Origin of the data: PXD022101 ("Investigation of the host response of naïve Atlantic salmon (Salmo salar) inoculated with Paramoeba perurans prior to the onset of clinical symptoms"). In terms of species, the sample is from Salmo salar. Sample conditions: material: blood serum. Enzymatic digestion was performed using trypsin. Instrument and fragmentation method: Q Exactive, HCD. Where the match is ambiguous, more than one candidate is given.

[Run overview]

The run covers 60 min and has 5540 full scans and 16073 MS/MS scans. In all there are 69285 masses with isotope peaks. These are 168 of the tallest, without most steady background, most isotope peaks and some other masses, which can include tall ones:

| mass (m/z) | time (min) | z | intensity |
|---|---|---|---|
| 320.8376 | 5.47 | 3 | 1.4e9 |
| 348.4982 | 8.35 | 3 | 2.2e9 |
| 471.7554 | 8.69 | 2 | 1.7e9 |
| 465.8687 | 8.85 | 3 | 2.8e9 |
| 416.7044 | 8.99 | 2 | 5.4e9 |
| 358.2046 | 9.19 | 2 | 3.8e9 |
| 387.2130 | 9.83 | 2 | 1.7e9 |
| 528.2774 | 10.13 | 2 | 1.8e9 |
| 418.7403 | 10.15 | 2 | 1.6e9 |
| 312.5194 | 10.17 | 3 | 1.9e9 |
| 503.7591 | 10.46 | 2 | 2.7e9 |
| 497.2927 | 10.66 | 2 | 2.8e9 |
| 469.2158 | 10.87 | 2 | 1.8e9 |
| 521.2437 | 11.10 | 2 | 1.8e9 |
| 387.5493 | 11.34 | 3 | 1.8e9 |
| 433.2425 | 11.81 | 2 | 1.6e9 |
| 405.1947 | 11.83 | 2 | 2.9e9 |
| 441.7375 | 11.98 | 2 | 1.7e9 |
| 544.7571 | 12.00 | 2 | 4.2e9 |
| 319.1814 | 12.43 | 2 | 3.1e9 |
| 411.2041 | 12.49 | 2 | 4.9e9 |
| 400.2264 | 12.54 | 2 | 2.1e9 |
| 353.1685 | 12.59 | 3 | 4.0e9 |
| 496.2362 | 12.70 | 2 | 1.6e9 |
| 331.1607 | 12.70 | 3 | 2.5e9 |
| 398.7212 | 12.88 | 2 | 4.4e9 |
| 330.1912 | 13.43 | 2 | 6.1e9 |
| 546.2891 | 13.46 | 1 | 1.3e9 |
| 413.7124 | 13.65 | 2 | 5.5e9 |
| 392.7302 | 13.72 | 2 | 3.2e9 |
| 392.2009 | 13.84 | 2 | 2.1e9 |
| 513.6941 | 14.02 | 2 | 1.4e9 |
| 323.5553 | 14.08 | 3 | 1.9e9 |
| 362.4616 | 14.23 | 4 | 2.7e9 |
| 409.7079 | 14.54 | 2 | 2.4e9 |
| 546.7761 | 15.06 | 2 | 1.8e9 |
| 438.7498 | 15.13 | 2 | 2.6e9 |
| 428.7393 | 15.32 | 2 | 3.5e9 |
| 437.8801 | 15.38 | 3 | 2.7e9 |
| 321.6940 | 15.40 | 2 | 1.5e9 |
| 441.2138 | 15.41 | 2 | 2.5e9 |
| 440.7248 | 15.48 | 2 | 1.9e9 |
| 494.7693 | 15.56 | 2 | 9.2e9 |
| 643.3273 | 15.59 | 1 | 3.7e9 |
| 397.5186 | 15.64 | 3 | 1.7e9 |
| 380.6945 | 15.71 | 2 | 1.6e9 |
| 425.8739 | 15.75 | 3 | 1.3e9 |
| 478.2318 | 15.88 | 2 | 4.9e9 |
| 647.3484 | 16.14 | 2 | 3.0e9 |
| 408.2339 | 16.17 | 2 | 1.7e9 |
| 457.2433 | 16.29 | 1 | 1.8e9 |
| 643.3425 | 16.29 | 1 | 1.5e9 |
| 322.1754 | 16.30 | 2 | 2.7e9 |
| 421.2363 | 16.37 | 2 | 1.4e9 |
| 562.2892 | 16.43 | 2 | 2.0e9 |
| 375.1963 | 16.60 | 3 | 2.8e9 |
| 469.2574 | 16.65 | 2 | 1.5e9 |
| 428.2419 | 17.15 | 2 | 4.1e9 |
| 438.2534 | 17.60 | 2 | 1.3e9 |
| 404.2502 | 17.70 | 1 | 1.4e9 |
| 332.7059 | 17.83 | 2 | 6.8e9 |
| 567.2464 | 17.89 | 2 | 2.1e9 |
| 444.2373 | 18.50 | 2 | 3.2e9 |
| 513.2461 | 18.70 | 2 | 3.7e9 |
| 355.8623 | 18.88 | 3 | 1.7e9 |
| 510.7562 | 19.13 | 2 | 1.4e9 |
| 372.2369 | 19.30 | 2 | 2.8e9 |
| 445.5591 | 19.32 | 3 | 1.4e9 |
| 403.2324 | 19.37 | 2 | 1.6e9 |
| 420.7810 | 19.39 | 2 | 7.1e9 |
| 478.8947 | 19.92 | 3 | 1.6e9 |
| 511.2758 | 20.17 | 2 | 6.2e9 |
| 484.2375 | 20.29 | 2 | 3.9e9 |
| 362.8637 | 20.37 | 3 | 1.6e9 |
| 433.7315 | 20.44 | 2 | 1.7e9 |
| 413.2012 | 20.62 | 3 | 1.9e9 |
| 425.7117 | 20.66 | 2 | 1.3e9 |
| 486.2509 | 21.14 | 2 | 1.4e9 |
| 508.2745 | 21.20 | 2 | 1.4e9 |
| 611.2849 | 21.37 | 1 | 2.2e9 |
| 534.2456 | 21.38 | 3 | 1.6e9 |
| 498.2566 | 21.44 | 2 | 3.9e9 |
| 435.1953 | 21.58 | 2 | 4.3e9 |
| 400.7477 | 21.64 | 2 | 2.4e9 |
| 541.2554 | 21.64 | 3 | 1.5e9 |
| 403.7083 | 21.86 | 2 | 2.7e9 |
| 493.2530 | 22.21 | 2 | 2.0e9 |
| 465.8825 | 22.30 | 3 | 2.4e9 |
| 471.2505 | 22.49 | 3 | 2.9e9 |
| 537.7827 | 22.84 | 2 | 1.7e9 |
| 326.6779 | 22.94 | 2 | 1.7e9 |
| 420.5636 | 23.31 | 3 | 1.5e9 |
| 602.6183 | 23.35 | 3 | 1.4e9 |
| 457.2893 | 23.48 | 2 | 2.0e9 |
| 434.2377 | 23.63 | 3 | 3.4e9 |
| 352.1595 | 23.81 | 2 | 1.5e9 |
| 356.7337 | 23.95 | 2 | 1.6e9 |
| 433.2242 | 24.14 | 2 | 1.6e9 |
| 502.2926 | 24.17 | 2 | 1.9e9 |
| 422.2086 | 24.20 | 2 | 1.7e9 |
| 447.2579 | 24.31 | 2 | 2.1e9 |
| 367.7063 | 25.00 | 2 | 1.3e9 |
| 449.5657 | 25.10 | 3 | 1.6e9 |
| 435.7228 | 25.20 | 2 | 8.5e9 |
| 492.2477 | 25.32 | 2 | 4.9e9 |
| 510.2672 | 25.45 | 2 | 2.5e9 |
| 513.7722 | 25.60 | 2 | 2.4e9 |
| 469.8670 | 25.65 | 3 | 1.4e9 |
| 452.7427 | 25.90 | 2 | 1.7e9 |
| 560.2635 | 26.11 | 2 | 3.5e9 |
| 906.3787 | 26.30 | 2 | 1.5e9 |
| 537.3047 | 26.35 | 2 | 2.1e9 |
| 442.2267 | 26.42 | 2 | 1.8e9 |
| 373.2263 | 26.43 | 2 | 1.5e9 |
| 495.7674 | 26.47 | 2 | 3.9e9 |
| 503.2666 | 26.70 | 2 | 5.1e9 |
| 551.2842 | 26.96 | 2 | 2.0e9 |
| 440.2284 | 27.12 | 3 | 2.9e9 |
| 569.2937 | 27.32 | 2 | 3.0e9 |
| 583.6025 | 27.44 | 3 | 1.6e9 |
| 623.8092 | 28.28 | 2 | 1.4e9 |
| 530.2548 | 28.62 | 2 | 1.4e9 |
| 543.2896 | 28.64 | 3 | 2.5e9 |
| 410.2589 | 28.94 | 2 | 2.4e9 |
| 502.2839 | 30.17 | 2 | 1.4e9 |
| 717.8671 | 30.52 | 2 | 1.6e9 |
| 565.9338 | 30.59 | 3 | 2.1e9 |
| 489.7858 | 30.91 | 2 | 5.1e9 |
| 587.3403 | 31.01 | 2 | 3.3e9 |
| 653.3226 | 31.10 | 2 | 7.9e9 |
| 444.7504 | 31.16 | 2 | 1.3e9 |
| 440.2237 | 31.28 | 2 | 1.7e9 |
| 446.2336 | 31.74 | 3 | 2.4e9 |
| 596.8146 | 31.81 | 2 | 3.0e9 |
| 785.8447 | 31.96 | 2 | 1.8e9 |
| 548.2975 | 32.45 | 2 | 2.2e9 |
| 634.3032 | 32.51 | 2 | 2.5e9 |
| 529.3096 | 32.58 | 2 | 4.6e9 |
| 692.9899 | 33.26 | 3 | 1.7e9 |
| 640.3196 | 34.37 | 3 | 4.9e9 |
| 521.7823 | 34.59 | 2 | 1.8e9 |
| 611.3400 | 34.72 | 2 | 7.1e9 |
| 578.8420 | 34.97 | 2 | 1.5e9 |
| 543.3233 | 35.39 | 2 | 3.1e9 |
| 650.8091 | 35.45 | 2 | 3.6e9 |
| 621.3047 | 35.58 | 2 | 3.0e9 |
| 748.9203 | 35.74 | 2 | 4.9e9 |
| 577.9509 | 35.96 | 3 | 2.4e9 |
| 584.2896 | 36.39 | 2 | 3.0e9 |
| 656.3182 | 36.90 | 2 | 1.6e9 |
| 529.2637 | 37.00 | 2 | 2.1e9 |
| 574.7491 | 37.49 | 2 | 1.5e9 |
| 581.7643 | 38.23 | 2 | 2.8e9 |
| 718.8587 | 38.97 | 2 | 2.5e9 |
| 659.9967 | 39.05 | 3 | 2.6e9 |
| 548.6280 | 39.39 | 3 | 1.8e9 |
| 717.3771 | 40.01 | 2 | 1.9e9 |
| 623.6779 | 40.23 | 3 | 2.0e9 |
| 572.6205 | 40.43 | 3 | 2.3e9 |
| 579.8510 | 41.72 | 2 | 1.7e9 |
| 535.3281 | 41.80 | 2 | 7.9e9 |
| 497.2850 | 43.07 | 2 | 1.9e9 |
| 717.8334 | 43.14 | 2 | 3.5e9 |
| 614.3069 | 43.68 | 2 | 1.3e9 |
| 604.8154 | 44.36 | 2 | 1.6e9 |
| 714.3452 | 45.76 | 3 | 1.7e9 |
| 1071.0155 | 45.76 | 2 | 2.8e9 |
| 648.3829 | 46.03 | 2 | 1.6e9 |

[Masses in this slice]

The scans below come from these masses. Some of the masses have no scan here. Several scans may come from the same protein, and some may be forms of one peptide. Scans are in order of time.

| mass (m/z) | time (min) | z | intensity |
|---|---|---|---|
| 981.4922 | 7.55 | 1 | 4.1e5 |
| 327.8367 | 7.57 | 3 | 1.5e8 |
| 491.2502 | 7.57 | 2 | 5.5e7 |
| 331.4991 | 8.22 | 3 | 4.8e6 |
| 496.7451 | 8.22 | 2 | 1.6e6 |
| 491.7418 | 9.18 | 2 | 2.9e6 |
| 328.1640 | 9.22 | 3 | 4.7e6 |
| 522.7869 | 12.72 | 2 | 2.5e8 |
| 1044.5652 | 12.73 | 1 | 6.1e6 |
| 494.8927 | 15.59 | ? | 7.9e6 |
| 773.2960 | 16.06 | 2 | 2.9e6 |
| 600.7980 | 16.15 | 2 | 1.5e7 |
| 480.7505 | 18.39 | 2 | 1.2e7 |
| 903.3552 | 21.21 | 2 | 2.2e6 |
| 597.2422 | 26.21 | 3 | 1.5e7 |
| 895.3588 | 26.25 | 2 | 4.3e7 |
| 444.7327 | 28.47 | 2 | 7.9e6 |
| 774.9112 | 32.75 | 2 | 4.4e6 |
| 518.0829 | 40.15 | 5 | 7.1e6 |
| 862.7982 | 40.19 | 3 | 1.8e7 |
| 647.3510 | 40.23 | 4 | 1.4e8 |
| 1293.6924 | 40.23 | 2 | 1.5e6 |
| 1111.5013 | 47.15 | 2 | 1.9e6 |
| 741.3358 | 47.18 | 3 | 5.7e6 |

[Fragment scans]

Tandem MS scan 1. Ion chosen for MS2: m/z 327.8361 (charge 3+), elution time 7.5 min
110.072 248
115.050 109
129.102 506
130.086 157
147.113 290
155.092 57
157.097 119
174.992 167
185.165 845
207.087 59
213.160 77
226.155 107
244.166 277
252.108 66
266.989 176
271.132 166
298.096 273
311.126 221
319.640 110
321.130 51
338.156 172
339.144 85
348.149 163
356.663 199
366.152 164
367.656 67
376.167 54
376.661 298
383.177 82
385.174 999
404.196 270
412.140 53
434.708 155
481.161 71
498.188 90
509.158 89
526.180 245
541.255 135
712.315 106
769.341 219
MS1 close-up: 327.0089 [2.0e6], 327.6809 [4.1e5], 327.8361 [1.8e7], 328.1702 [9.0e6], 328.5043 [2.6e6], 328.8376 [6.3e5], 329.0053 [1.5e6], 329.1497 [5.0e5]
Peak annotations: 147.113 is y_1 | 244.166 is y_2 | 404.196 is y_3 | 541.255 is y_4 | 271.132 is y_4²⁺ | 712.315 is y_6 | 356.663 is y_6²⁺ | 769.341 is y_7 | 385.174 is y_7²⁺ | 434.708 is y_8²⁺ | 213.160 is b_2 | 129.102 is y_1-H2O | 130.086 is y_1-NH3 | 226.155 is y_2-H2O | 319.640 is y_5-NH3²⁺ | 348.149 is y_6-NH3²⁺ | 376.661 is y_7-NH3²⁺ | 185.165 is a_2 | 115.050 is GG internal | 157.097 is VG internal | 252.108 is NH internal | 298.096 is HC[+57.0215] internal | 366.152 is GGNH internal | 412.140 is NHC[+57.0215] internal | 110.072 is immonium H
Candidates: {"LVGGNHC[+57.0215]PK": "99%"}
Protein: Coagulation factor VIIi (f7i, A0ABM3D8P3)

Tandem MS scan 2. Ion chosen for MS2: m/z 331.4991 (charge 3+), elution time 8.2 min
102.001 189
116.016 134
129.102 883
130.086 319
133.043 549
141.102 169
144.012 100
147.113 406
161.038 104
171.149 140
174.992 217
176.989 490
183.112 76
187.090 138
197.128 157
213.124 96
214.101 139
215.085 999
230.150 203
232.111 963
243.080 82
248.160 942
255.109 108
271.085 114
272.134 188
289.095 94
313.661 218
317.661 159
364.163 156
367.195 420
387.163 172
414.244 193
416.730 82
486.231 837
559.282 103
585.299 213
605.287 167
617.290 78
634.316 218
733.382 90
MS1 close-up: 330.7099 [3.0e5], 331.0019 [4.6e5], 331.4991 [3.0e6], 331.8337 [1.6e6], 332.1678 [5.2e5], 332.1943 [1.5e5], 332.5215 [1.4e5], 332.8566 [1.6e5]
Peak annotations: 147.113 is y_1 | 248.160 is y_2 | 634.316 is y_5 | 317.661 is y_5²⁺ | 733.382 is y_6 | 367.195 is y_6²⁺ | 416.730 is y_7²⁺ | 129.102 is y_1-H2O | 130.086 is y_1-NH3 | 230.150 is y_2-H2O | 617.290 is y_5-NH3 | 364.163 is b_6-H2O²⁺ | 133.043 is a_1 | 232.111 is a_2 | 272.134 is DR internal | 387.163 is DRD internal | 486.231 is VDRD internal
Candidates: {"C[+57.0215]VVDRDTK": "99%"}
Protein: Coagulation factor VIIi (f7i, A0ABM3D8P3)

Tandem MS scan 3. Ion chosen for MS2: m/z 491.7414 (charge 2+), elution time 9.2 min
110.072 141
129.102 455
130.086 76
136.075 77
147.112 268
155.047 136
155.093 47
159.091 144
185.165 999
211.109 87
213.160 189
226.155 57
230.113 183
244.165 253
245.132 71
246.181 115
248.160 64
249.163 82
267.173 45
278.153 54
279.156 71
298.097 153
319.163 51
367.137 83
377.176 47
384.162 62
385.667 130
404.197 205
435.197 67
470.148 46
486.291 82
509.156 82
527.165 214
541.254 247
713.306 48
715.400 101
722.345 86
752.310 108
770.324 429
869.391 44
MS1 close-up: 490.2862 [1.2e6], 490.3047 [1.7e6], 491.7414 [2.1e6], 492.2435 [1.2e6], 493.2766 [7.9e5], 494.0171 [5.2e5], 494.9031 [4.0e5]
Against scan 1, this peptide measures about 0.98 Da heavier. Recurring here: that scan's b_2, y_1, y_2, y_3 and y_4. Shifted by that mass, divided by the ion's charge: that scan's y_6 to 713.306, y_7 to 770.324, y_7²⁺ to 385.667, y_8²⁺ to 435.197.
Peak annotations: 147.112 is y_1 | 244.165 is y_2 | 404.197 is y_3 | 541.254 is y_4 | 713.306 is y_6 | 770.324 is y_7 | 385.667 is y_7²⁺ | 869.391 is y_8 | 435.197 is y_8²⁺ | 213.160 is b_2 | 129.102 is y_1-H2O | 130.086 is y_1-NH3 | 226.155 is y_2-H2O | 185.165 is a_2 | 298.097 is HC[+57.0215] internal | 367.137 is GGN[+0.9840]H internal | 470.148 is GN[+0.9840]HC[+57.0215] internal | 110.072 is immonium H
Candidates: {"LVGGN[+0.9840]HC[+57.0215]PK": "95%"}
Protein: Coagulation factor VIIi (f7i, A0ABM3D8P3)

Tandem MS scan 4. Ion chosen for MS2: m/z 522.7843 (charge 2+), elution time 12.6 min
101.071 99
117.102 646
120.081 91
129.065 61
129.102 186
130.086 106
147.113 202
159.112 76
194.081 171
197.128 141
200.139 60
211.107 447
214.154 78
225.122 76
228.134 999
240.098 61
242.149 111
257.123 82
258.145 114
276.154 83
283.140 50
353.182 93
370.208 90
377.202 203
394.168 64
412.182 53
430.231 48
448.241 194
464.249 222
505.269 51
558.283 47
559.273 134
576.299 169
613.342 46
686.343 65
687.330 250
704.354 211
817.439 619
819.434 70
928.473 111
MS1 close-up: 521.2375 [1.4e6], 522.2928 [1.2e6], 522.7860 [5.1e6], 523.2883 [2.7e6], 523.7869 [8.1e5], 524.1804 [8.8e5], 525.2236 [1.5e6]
Peak annotations: 147.113 is y_1 | 276.154 is y_2 | 377.202 is y_3 | 448.241 is y_4 | 576.299 is y_5 | 704.354 is y_6 | 817.439 is y_7 | 228.134 is b_2 | 129.102 is y_1-H2O | 130.086 is y_1-NH3 | 258.145 is y_2-H2O | 430.231 is y_4-H2O | 558.283 is y_5-H2O | 559.273 is y_5-NH3 | 686.343 is y_6-H2O | 687.330 is y_6-NH3 | 928.473 is y_8-NH3 | 464.249 is y_8-H2O²⁺ | 211.107 is b_2-NH3 | 200.139 is a_2 | 214.154 is QI-CO internal | 242.149 is QI internal | 257.123 is QQ internal | 370.208 is QIQ internal | 101.071 is immonium Q
Candidates: {"VQIQQATEK": "90%"}
Protein: Coagulation factor VIIi (f7i, A0ABM3D8P3)

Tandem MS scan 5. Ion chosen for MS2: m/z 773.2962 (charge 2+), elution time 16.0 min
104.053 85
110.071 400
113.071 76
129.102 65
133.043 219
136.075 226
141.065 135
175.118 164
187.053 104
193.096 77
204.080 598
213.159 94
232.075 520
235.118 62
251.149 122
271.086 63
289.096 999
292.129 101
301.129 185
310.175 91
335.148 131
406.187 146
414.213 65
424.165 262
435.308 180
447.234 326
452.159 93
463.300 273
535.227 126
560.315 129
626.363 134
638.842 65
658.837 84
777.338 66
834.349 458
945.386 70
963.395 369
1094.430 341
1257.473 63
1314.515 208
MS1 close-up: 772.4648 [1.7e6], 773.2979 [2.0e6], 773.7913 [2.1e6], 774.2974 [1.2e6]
Peak annotations: 175.118 is y_1 | 335.148 is y_2 | 406.187 is y_3 | 535.227 is y_4 | 777.338 is y_6 | 834.349 is y_7 | 963.395 is y_8 | 1094.430 is y_9 | 1314.515 is y_11 | 232.075 is b_2 | 289.096 is b_3 | 452.159 is b_4 | 945.386 is y_8-H2O | 271.086 is b_3-H2O | 133.043 is a_1 | 204.080 is a_2 | 424.165 is a_4 | 292.129 is AGY internal | 104.053 is immonium M | 136.075 is immonium Y
Candidates: {"C[+57.0215]AGYMEGNQEAC[+57.0215]R": "99%"}
Protein: Coagulation factor VIIi (f7i, A0ABM3D8P3)

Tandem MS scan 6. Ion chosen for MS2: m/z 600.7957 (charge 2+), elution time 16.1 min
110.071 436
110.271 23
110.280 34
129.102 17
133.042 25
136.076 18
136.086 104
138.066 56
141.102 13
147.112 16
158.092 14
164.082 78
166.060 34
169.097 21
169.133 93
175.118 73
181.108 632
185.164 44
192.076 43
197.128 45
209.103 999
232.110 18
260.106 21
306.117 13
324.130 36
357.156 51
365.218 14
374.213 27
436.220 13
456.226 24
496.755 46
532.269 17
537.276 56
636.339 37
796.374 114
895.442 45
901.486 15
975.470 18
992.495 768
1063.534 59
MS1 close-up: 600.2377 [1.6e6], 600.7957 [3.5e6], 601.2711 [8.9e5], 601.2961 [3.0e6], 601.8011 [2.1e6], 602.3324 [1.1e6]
Peak annotations: 175.118 is y_1 | 374.213 is y_4 | 537.276 is y_5 | 636.339 is y_6 | 796.374 is y_7 | 895.442 is y_8 | 992.495 is y_9 | 496.755 is y_9²⁺ | 1063.534 is y_10 | 532.269 is y_10²⁺ | 209.103 is b_2 | 158.092 is y_1-NH3 | 975.470 is y_9-NH3 | 181.108 is a_2 | 141.102 is AP-CO internal | 169.097 is AP internal | 169.133 is PV-CO internal | 197.128 is PV internal | 232.110 is VC[+57.0215]-CO internal | 260.106 is VC[+57.0215] internal | 357.156 is PVC[+57.0215] internal | 456.226 is PVC[+57.0215]V internal | 110.071 is immonium H | 133.042 is immonium C(cam) | 136.076 is immonium Y
Candidates: {"HAPVC[+57.0215]VYGAAR": "90%"}
Protein: von Willebrand factor (vwf, A0ABM3CDC4)

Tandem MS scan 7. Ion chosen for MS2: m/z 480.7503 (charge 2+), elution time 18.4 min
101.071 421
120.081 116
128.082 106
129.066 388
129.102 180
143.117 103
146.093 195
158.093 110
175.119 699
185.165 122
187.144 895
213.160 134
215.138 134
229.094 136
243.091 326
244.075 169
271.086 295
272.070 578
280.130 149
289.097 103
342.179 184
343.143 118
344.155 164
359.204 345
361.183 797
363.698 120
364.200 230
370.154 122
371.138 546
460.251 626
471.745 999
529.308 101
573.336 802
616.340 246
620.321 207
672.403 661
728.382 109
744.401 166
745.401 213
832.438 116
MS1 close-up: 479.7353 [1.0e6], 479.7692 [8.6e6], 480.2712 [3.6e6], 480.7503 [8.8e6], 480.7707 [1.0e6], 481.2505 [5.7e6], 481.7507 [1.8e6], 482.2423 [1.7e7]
Peak annotations: 175.119 is y_1 | 361.183 is y_3 | 460.251 is y_4 | 573.336 is y_5 | 672.403 is y_6 | 832.438 is y_7 | 289.097 is b_2 | 158.093 is y_1-NH3 | 344.155 is y_3-NH3 | 271.086 is b_2-H2O | 272.070 is b_2-NH3 | 370.154 is b_3-H2O | 371.138 is b_3-NH3 | 101.071 is a_1 | 471.745 is parent-H2O²⁺ | 185.165 is VL-CO internal | 213.160 is VL internal
Candidates: {"QC[+57.0215]VLVGER": "99%"}
Protein: von Willebrand factor (vwf, A0ABM3CDC4)

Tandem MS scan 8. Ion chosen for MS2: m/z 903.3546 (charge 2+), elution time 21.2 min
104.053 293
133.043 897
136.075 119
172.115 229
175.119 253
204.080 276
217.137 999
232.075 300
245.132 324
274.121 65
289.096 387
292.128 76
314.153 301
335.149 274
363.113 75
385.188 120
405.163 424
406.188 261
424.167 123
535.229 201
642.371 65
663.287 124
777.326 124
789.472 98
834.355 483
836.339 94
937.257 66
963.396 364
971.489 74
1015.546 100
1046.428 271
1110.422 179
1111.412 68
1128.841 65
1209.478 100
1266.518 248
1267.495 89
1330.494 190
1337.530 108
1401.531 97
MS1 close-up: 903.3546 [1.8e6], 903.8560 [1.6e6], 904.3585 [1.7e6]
Compared with scan 5, this peptide measures about 260.12 Da heavier. The peaks in common include scan 5's y_1, y_2, y_3, y_4, y_6, y_7 and y_8.
Peak annotations: 175.119 is y_1 | 335.149 is y_2 | 406.188 is y_3 | 535.229 is y_4 | 663.287 is y_5 | 777.326 is y_6 | 834.355 is y_7 | 963.396 is y_8 | 1110.422 is y_9 | 1330.494 is y_11 | 1401.531 is y_12 | 245.132 is b_2 | 405.163 is b_3 | 1046.428 is y_9-CH4SO | 1266.518 is y_11-CH4SO | 217.137 is a_2 | 204.080 is C[+57.0215]A-CO internal | 232.075 is C[+57.0215]A internal | 274.121 is LC[+57.0215] internal | 289.096 is C[+57.0215]AG internal | 292.128 is AGY internal | 104.053 is immonium M | 133.043 is immonium C(cam) | 136.075 is immonium Y
Candidates: {"MLC[+57.0215]AGYM[+15.9949]EGNQEAC[+57.0215]R": "99%"}
Protein: Coagulation factor VIIi (f7i, A0ABM3D8P3)

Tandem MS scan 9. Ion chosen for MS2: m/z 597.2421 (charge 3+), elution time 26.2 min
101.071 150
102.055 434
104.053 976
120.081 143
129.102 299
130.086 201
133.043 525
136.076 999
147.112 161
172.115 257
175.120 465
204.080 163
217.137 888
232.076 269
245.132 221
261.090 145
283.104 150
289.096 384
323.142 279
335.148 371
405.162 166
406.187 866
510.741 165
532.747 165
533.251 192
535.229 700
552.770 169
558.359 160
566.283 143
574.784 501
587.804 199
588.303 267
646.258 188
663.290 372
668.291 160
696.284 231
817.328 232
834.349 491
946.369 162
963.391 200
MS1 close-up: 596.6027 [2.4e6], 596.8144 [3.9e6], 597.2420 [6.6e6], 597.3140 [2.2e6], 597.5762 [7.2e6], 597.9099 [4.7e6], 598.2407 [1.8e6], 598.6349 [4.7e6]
Relative to scan 8, this peptide measures about 15.99 Da lighter. Recurring here: that scan's b_3, y_1, y_2, y_3, y_4, y_5, y_7 and y_8.
Peak annotations: 175.120 is y_1 | 335.148 is y_2 | 406.187 is y_3 | 535.229 is y_4 | 663.290 is y_5 | 834.349 is y_7 | 963.391 is y_8 | 245.132 is b_2 | 405.162 is b_3 | 696.284 is b_6 | 646.258 is y_5-NH3 | 323.142 is y_5-H2O²⁺ | 817.328 is y_7-NH3 | 946.369 is y_8-NH3 | 217.137 is a_2 | 668.291 is a_6 | 204.080 is C[+57.0215]A-CO internal | 232.076 is C[+57.0215]A internal | 261.090 is ME internal | 289.096 is C[+57.0215]AG internal | 101.071 is immonium Q | 102.055 is immonium E | 104.053 is immonium M | 133.043 is immonium C(cam) | 136.076 is immonium Y
Candidates: {"MLC[+57.0215]AGYMEGNQEAC[+57.0215]R": "99%"}
Protein: Coagulation factor VIIi (f7i, A0ABM3D8P3)

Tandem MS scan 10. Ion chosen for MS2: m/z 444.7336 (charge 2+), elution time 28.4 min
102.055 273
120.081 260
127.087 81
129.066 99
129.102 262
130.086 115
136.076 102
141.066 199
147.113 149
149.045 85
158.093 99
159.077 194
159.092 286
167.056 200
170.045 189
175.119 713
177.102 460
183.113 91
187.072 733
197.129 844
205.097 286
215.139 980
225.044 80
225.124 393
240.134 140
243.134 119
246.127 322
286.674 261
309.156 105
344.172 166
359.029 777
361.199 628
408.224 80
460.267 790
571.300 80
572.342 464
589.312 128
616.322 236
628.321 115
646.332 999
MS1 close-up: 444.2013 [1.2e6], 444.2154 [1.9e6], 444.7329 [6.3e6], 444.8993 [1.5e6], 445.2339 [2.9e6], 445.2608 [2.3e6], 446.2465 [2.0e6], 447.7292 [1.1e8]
Peak annotations: 175.119 is y_1 | 361.199 is y_2 | 460.267 is y_3 | 589.312 is y_4 | 646.332 is y_5 | 243.134 is b_2 | 158.093 is y_1-NH3 | 344.172 is y_2-NH3 | 571.300 is y_4-H2O | 628.321 is y_5-H2O | 225.124 is b_2-H2O | 102.055 is a_1 | 215.139 is a_2 | 159.077 is GE-CO internal | 187.072 is GE internal | 159.092 is immonium W
Candidates: {"ELGEVWR": "99%"}
Protein: von Willebrand factor (vwf, A0ABM3CDC4)

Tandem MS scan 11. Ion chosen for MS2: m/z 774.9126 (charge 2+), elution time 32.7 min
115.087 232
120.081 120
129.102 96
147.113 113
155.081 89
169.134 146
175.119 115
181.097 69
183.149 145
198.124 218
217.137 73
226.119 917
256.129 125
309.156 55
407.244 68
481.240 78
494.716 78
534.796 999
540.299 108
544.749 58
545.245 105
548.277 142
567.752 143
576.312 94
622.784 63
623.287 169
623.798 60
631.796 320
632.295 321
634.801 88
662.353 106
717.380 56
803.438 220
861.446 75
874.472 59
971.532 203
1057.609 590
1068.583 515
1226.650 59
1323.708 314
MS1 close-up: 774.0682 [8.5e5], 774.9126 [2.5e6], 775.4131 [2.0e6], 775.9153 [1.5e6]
Peak annotations: 175.119 is y_1 | 803.438 is y_7 | 874.472 is y_8 | 971.532 is y_9 | 1068.583 is y_10 | 534.796 is y_10²⁺ | 1226.650 is y_12 | 1323.708 is y_13 | 662.353 is y_13²⁺ | 226.119 is b_2 | 481.240 is b_5 | 576.312 is y_11-H2O²⁺ | 717.380 is y_14-H2O²⁺ | 198.124 is a_2 | 155.081 is PG internal | 256.129 is PGT internal | 120.081 is immonium F
Candidates: {"PQPGTPPAPSSPFLR": "99%"}
Protein: Coagulation factor VIIi (f7i, A0ABM3D8P3)

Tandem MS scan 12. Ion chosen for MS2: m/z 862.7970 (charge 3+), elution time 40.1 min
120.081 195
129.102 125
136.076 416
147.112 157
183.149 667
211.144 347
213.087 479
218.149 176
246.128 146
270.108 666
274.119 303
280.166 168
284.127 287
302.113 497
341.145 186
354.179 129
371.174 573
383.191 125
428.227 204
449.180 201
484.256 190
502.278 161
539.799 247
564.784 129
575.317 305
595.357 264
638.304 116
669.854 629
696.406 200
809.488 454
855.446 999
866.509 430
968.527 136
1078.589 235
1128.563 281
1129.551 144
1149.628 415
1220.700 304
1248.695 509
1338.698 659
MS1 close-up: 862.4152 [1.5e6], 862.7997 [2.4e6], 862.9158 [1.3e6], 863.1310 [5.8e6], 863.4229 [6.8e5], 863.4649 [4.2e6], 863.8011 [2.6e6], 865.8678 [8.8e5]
Peak annotations: 147.112 is y_1 | 218.149 is y_2 | 502.278 is y_4 | 855.446 is y_7 | 428.227 is y_7²⁺ | 968.527 is y_8 | 1128.563 is y_9 | 564.784 is y_9²⁺ | 1338.698 is y_11 | 669.854 is y_11²⁺ | 595.357 is b_5 | 696.406 is b_6 | 809.488 is b_7 | 866.509 is b_8 | 1078.589 is b_10 | 539.799 is b_10²⁺ | 1149.628 is b_11 | 575.317 is b_11²⁺ | 1248.695 is b_12 | 129.102 is y_1-H2O | 1220.700 is a_12 | 183.149 is PI-CO internal | 211.144 is PI internal | 213.087 is PD internal | 270.108 is GPD internal | 341.145 is GPDA internal | 354.179 is PQQ internal | 371.174 is PIC[+57.0215] internal | 383.191 is LGPD internal | 484.256 is PIC[+57.0215]L internal | 638.304 is PQQHF internal | 120.081 is immonium F
Candidates: {"LREPVTLGPDAVPIC[+57.0215]LPQQHFAK": "99%"}
Protein: Coagulation factor VIIi (f7i, A0ABM3D8P3)

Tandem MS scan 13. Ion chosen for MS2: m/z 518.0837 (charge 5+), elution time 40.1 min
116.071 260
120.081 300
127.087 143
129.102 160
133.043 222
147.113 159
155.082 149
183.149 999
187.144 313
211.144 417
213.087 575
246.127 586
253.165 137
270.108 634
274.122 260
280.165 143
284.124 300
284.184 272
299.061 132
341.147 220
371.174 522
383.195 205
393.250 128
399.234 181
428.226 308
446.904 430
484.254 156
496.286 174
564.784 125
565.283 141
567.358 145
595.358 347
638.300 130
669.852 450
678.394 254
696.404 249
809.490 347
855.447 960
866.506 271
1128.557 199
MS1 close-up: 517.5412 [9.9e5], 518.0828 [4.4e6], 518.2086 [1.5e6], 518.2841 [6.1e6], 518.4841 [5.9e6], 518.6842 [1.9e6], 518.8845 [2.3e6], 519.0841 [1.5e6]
The same neutral mass as scan 12, at another charge and at about the same time. Recurring here: scan 12's b_7, b_8, y_1, y_7, y_7²⁺, y_9, y_9²⁺ and y_11²⁺.
Peak annotations: 147.113 is y_1 | 855.447 is y_7 | 428.226 is y_7²⁺ | 1128.557 is y_9 | 564.784 is y_9²⁺ | 669.852 is y_11²⁺ | 446.904 is y_11³⁺ | 399.234 is b_3 | 496.286 is b_4 | 595.358 is b_5 | 696.404 is b_6 | 809.490 is b_7 | 866.506 is b_8 | 129.102 is y_1-H2O | 253.165 is b_2-NH3 | 127.087 is b_2-NH3²⁺ | 678.394 is b_6-H2O | 567.358 is a_5 | 155.082 is GP internal | 183.149 is PI-CO internal | 211.144 is PI internal | 213.087 is PD internal | 246.127 is IC[+57.0215]-CO internal | 270.108 is GPD internal | 274.122 is IC[+57.0215] internal | 284.124 is PDA internal | 341.147 is GPDA internal | 371.174 is PIC[+57.0215] internal | 638.300 is PQQHF internal | 120.081 is immonium F | 133.043 is immonium C(cam) | 565.283 is y_9²⁺ M+1
Candidates: {"LREPVTLGPDAVPIC[+57.0215]LPQQHFAK": "90%"}
Protein: Coagulation factor VIIi (f7i, A0ABM3D8P3)

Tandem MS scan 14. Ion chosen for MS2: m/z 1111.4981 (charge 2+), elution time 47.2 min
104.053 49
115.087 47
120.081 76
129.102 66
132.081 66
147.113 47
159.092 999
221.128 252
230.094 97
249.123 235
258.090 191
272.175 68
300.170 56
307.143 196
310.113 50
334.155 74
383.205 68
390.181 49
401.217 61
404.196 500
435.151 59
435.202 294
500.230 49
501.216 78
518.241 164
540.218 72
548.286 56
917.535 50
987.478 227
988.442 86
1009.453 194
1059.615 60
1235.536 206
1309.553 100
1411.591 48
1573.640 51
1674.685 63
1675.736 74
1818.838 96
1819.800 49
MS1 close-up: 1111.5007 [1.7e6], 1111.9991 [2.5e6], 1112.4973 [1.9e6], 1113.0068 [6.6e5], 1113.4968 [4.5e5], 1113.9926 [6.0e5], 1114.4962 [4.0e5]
Peak annotations: 147.113 is y_1 | 307.143 is y_2 | 404.196 is y_3 | 518.241 is y_4 | 987.478 is y_8 | 1309.553 is y_11 | 249.123 is b_2 | 435.202 is b_3 | 548.286 is b_4 | 1235.536 is b_10 | 129.102 is y_1-H2O | 500.230 is y_4-H2O | 501.216 is y_4-NH3 | 221.128 is a_2 | 230.094 is PC[+57.0215]-CO internal | 258.090 is PC[+57.0215] internal | 272.175 is WL-CO internal | 300.170 is WL internal | 334.155 is FW internal | 383.205 is WLT-H2O internal | 401.217 is WLT internal | 120.081 is immonium F | 159.092 is immonium W
Candidates: {"TFWLTYTGQDPC[+57.0215]LVNPC[+57.0215]K plus a sodium ion in place of a proton (+21.982 Da), site not determined": "90%"}
Protein: Coagulation factor VIIi (f7i, A0ABM3D8P3)

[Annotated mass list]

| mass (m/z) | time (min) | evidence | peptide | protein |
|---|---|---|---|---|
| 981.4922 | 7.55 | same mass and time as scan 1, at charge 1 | LVGGNHC[+57.0215]PK | f7i |
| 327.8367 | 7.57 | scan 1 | LVGGNHC[+57.0215]PK | f7i |
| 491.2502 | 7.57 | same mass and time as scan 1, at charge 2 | LVGGNHC[+57.0215]PK | f7i |
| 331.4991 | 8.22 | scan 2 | C[+57.0215]VVDRDTK | f7i |
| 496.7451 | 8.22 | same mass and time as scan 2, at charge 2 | C[+57.0215]VVDRDTK | f7i |
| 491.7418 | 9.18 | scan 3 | LVGGN[+0.9840]HC[+57.0215]PK | f7i |
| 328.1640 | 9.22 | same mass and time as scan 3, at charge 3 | LVGGN[+0.9840]HC[+57.0215]PK | f7i |
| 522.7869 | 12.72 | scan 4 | VQIQQATEK | f7i |
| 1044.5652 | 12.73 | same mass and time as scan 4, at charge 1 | VQIQQATEK | f7i |
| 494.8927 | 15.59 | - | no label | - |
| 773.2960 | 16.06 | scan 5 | C[+57.0215]AGYMEGNQEAC[+57.0215]R | f7i |
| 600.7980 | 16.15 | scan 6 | HAPVC[+57.0215]VYGAAR | vwf |
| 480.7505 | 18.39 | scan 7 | QC[+57.0215]VLVGER | vwf |
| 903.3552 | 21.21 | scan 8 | MLC[+57.0215]AGYM[+15.9949]EGNQEAC[+57.0215]R | f7i |
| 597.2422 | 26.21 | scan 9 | MLC[+57.0215]AGYMEGNQEAC[+57.0215]R | f7i |
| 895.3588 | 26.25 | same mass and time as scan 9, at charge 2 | MLC[+57.0215]AGYMEGNQEAC[+57.0215]R | f7i |
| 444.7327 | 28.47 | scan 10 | ELGEVWR | vwf |
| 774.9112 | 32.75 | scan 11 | PQPGTPPAPSSPFLR | f7i |
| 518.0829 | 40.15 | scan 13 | LREPVTLGPDAVPIC[+57.0215]LPQQHFAK | f7i |
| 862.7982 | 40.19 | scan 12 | LREPVTLGPDAVPIC[+57.0215]LPQQHFAK | f7i |
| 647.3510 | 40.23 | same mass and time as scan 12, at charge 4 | LREPVTLGPDAVPIC[+57.0215]LPQQHFAK | f7i |
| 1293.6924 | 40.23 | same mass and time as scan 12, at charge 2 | LREPVTLGPDAVPIC[+57.0215]LPQQHFAK | f7i |
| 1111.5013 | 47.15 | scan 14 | TFWLTYTGQDPC[+57.0215]LVNPC[+57.0215]K, carrying a sodium ion in place of a proton (+21.982 Da) at an undetermined site | f7i |
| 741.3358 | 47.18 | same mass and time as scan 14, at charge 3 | TFWLTYTGQDPC[+57.0215]LVNPC[+57.0215]K and a sodium ion in place of a proton (+21.982 Da), position not fixed by the fragments | f7i |

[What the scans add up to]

- Scans 1, 2, 3, 4, 5, 8, 9, 11, 12, 13 and 14: 8 peptides of Coagulation factor VIIi (f7i, A0ABM3D8P3). These scans cover residues 76-93, 188-196, 229-236, 282-304, 328-342, 366-380 and 458-466 of its 480 residues.
- Scans 6, 7 and 10: 3 peptides of von Willebrand factor (vwf, A0ABM3CDC4). These scans cover residues 2191-2201, 2594-2600 and 2610-2617 of its 2891 residues.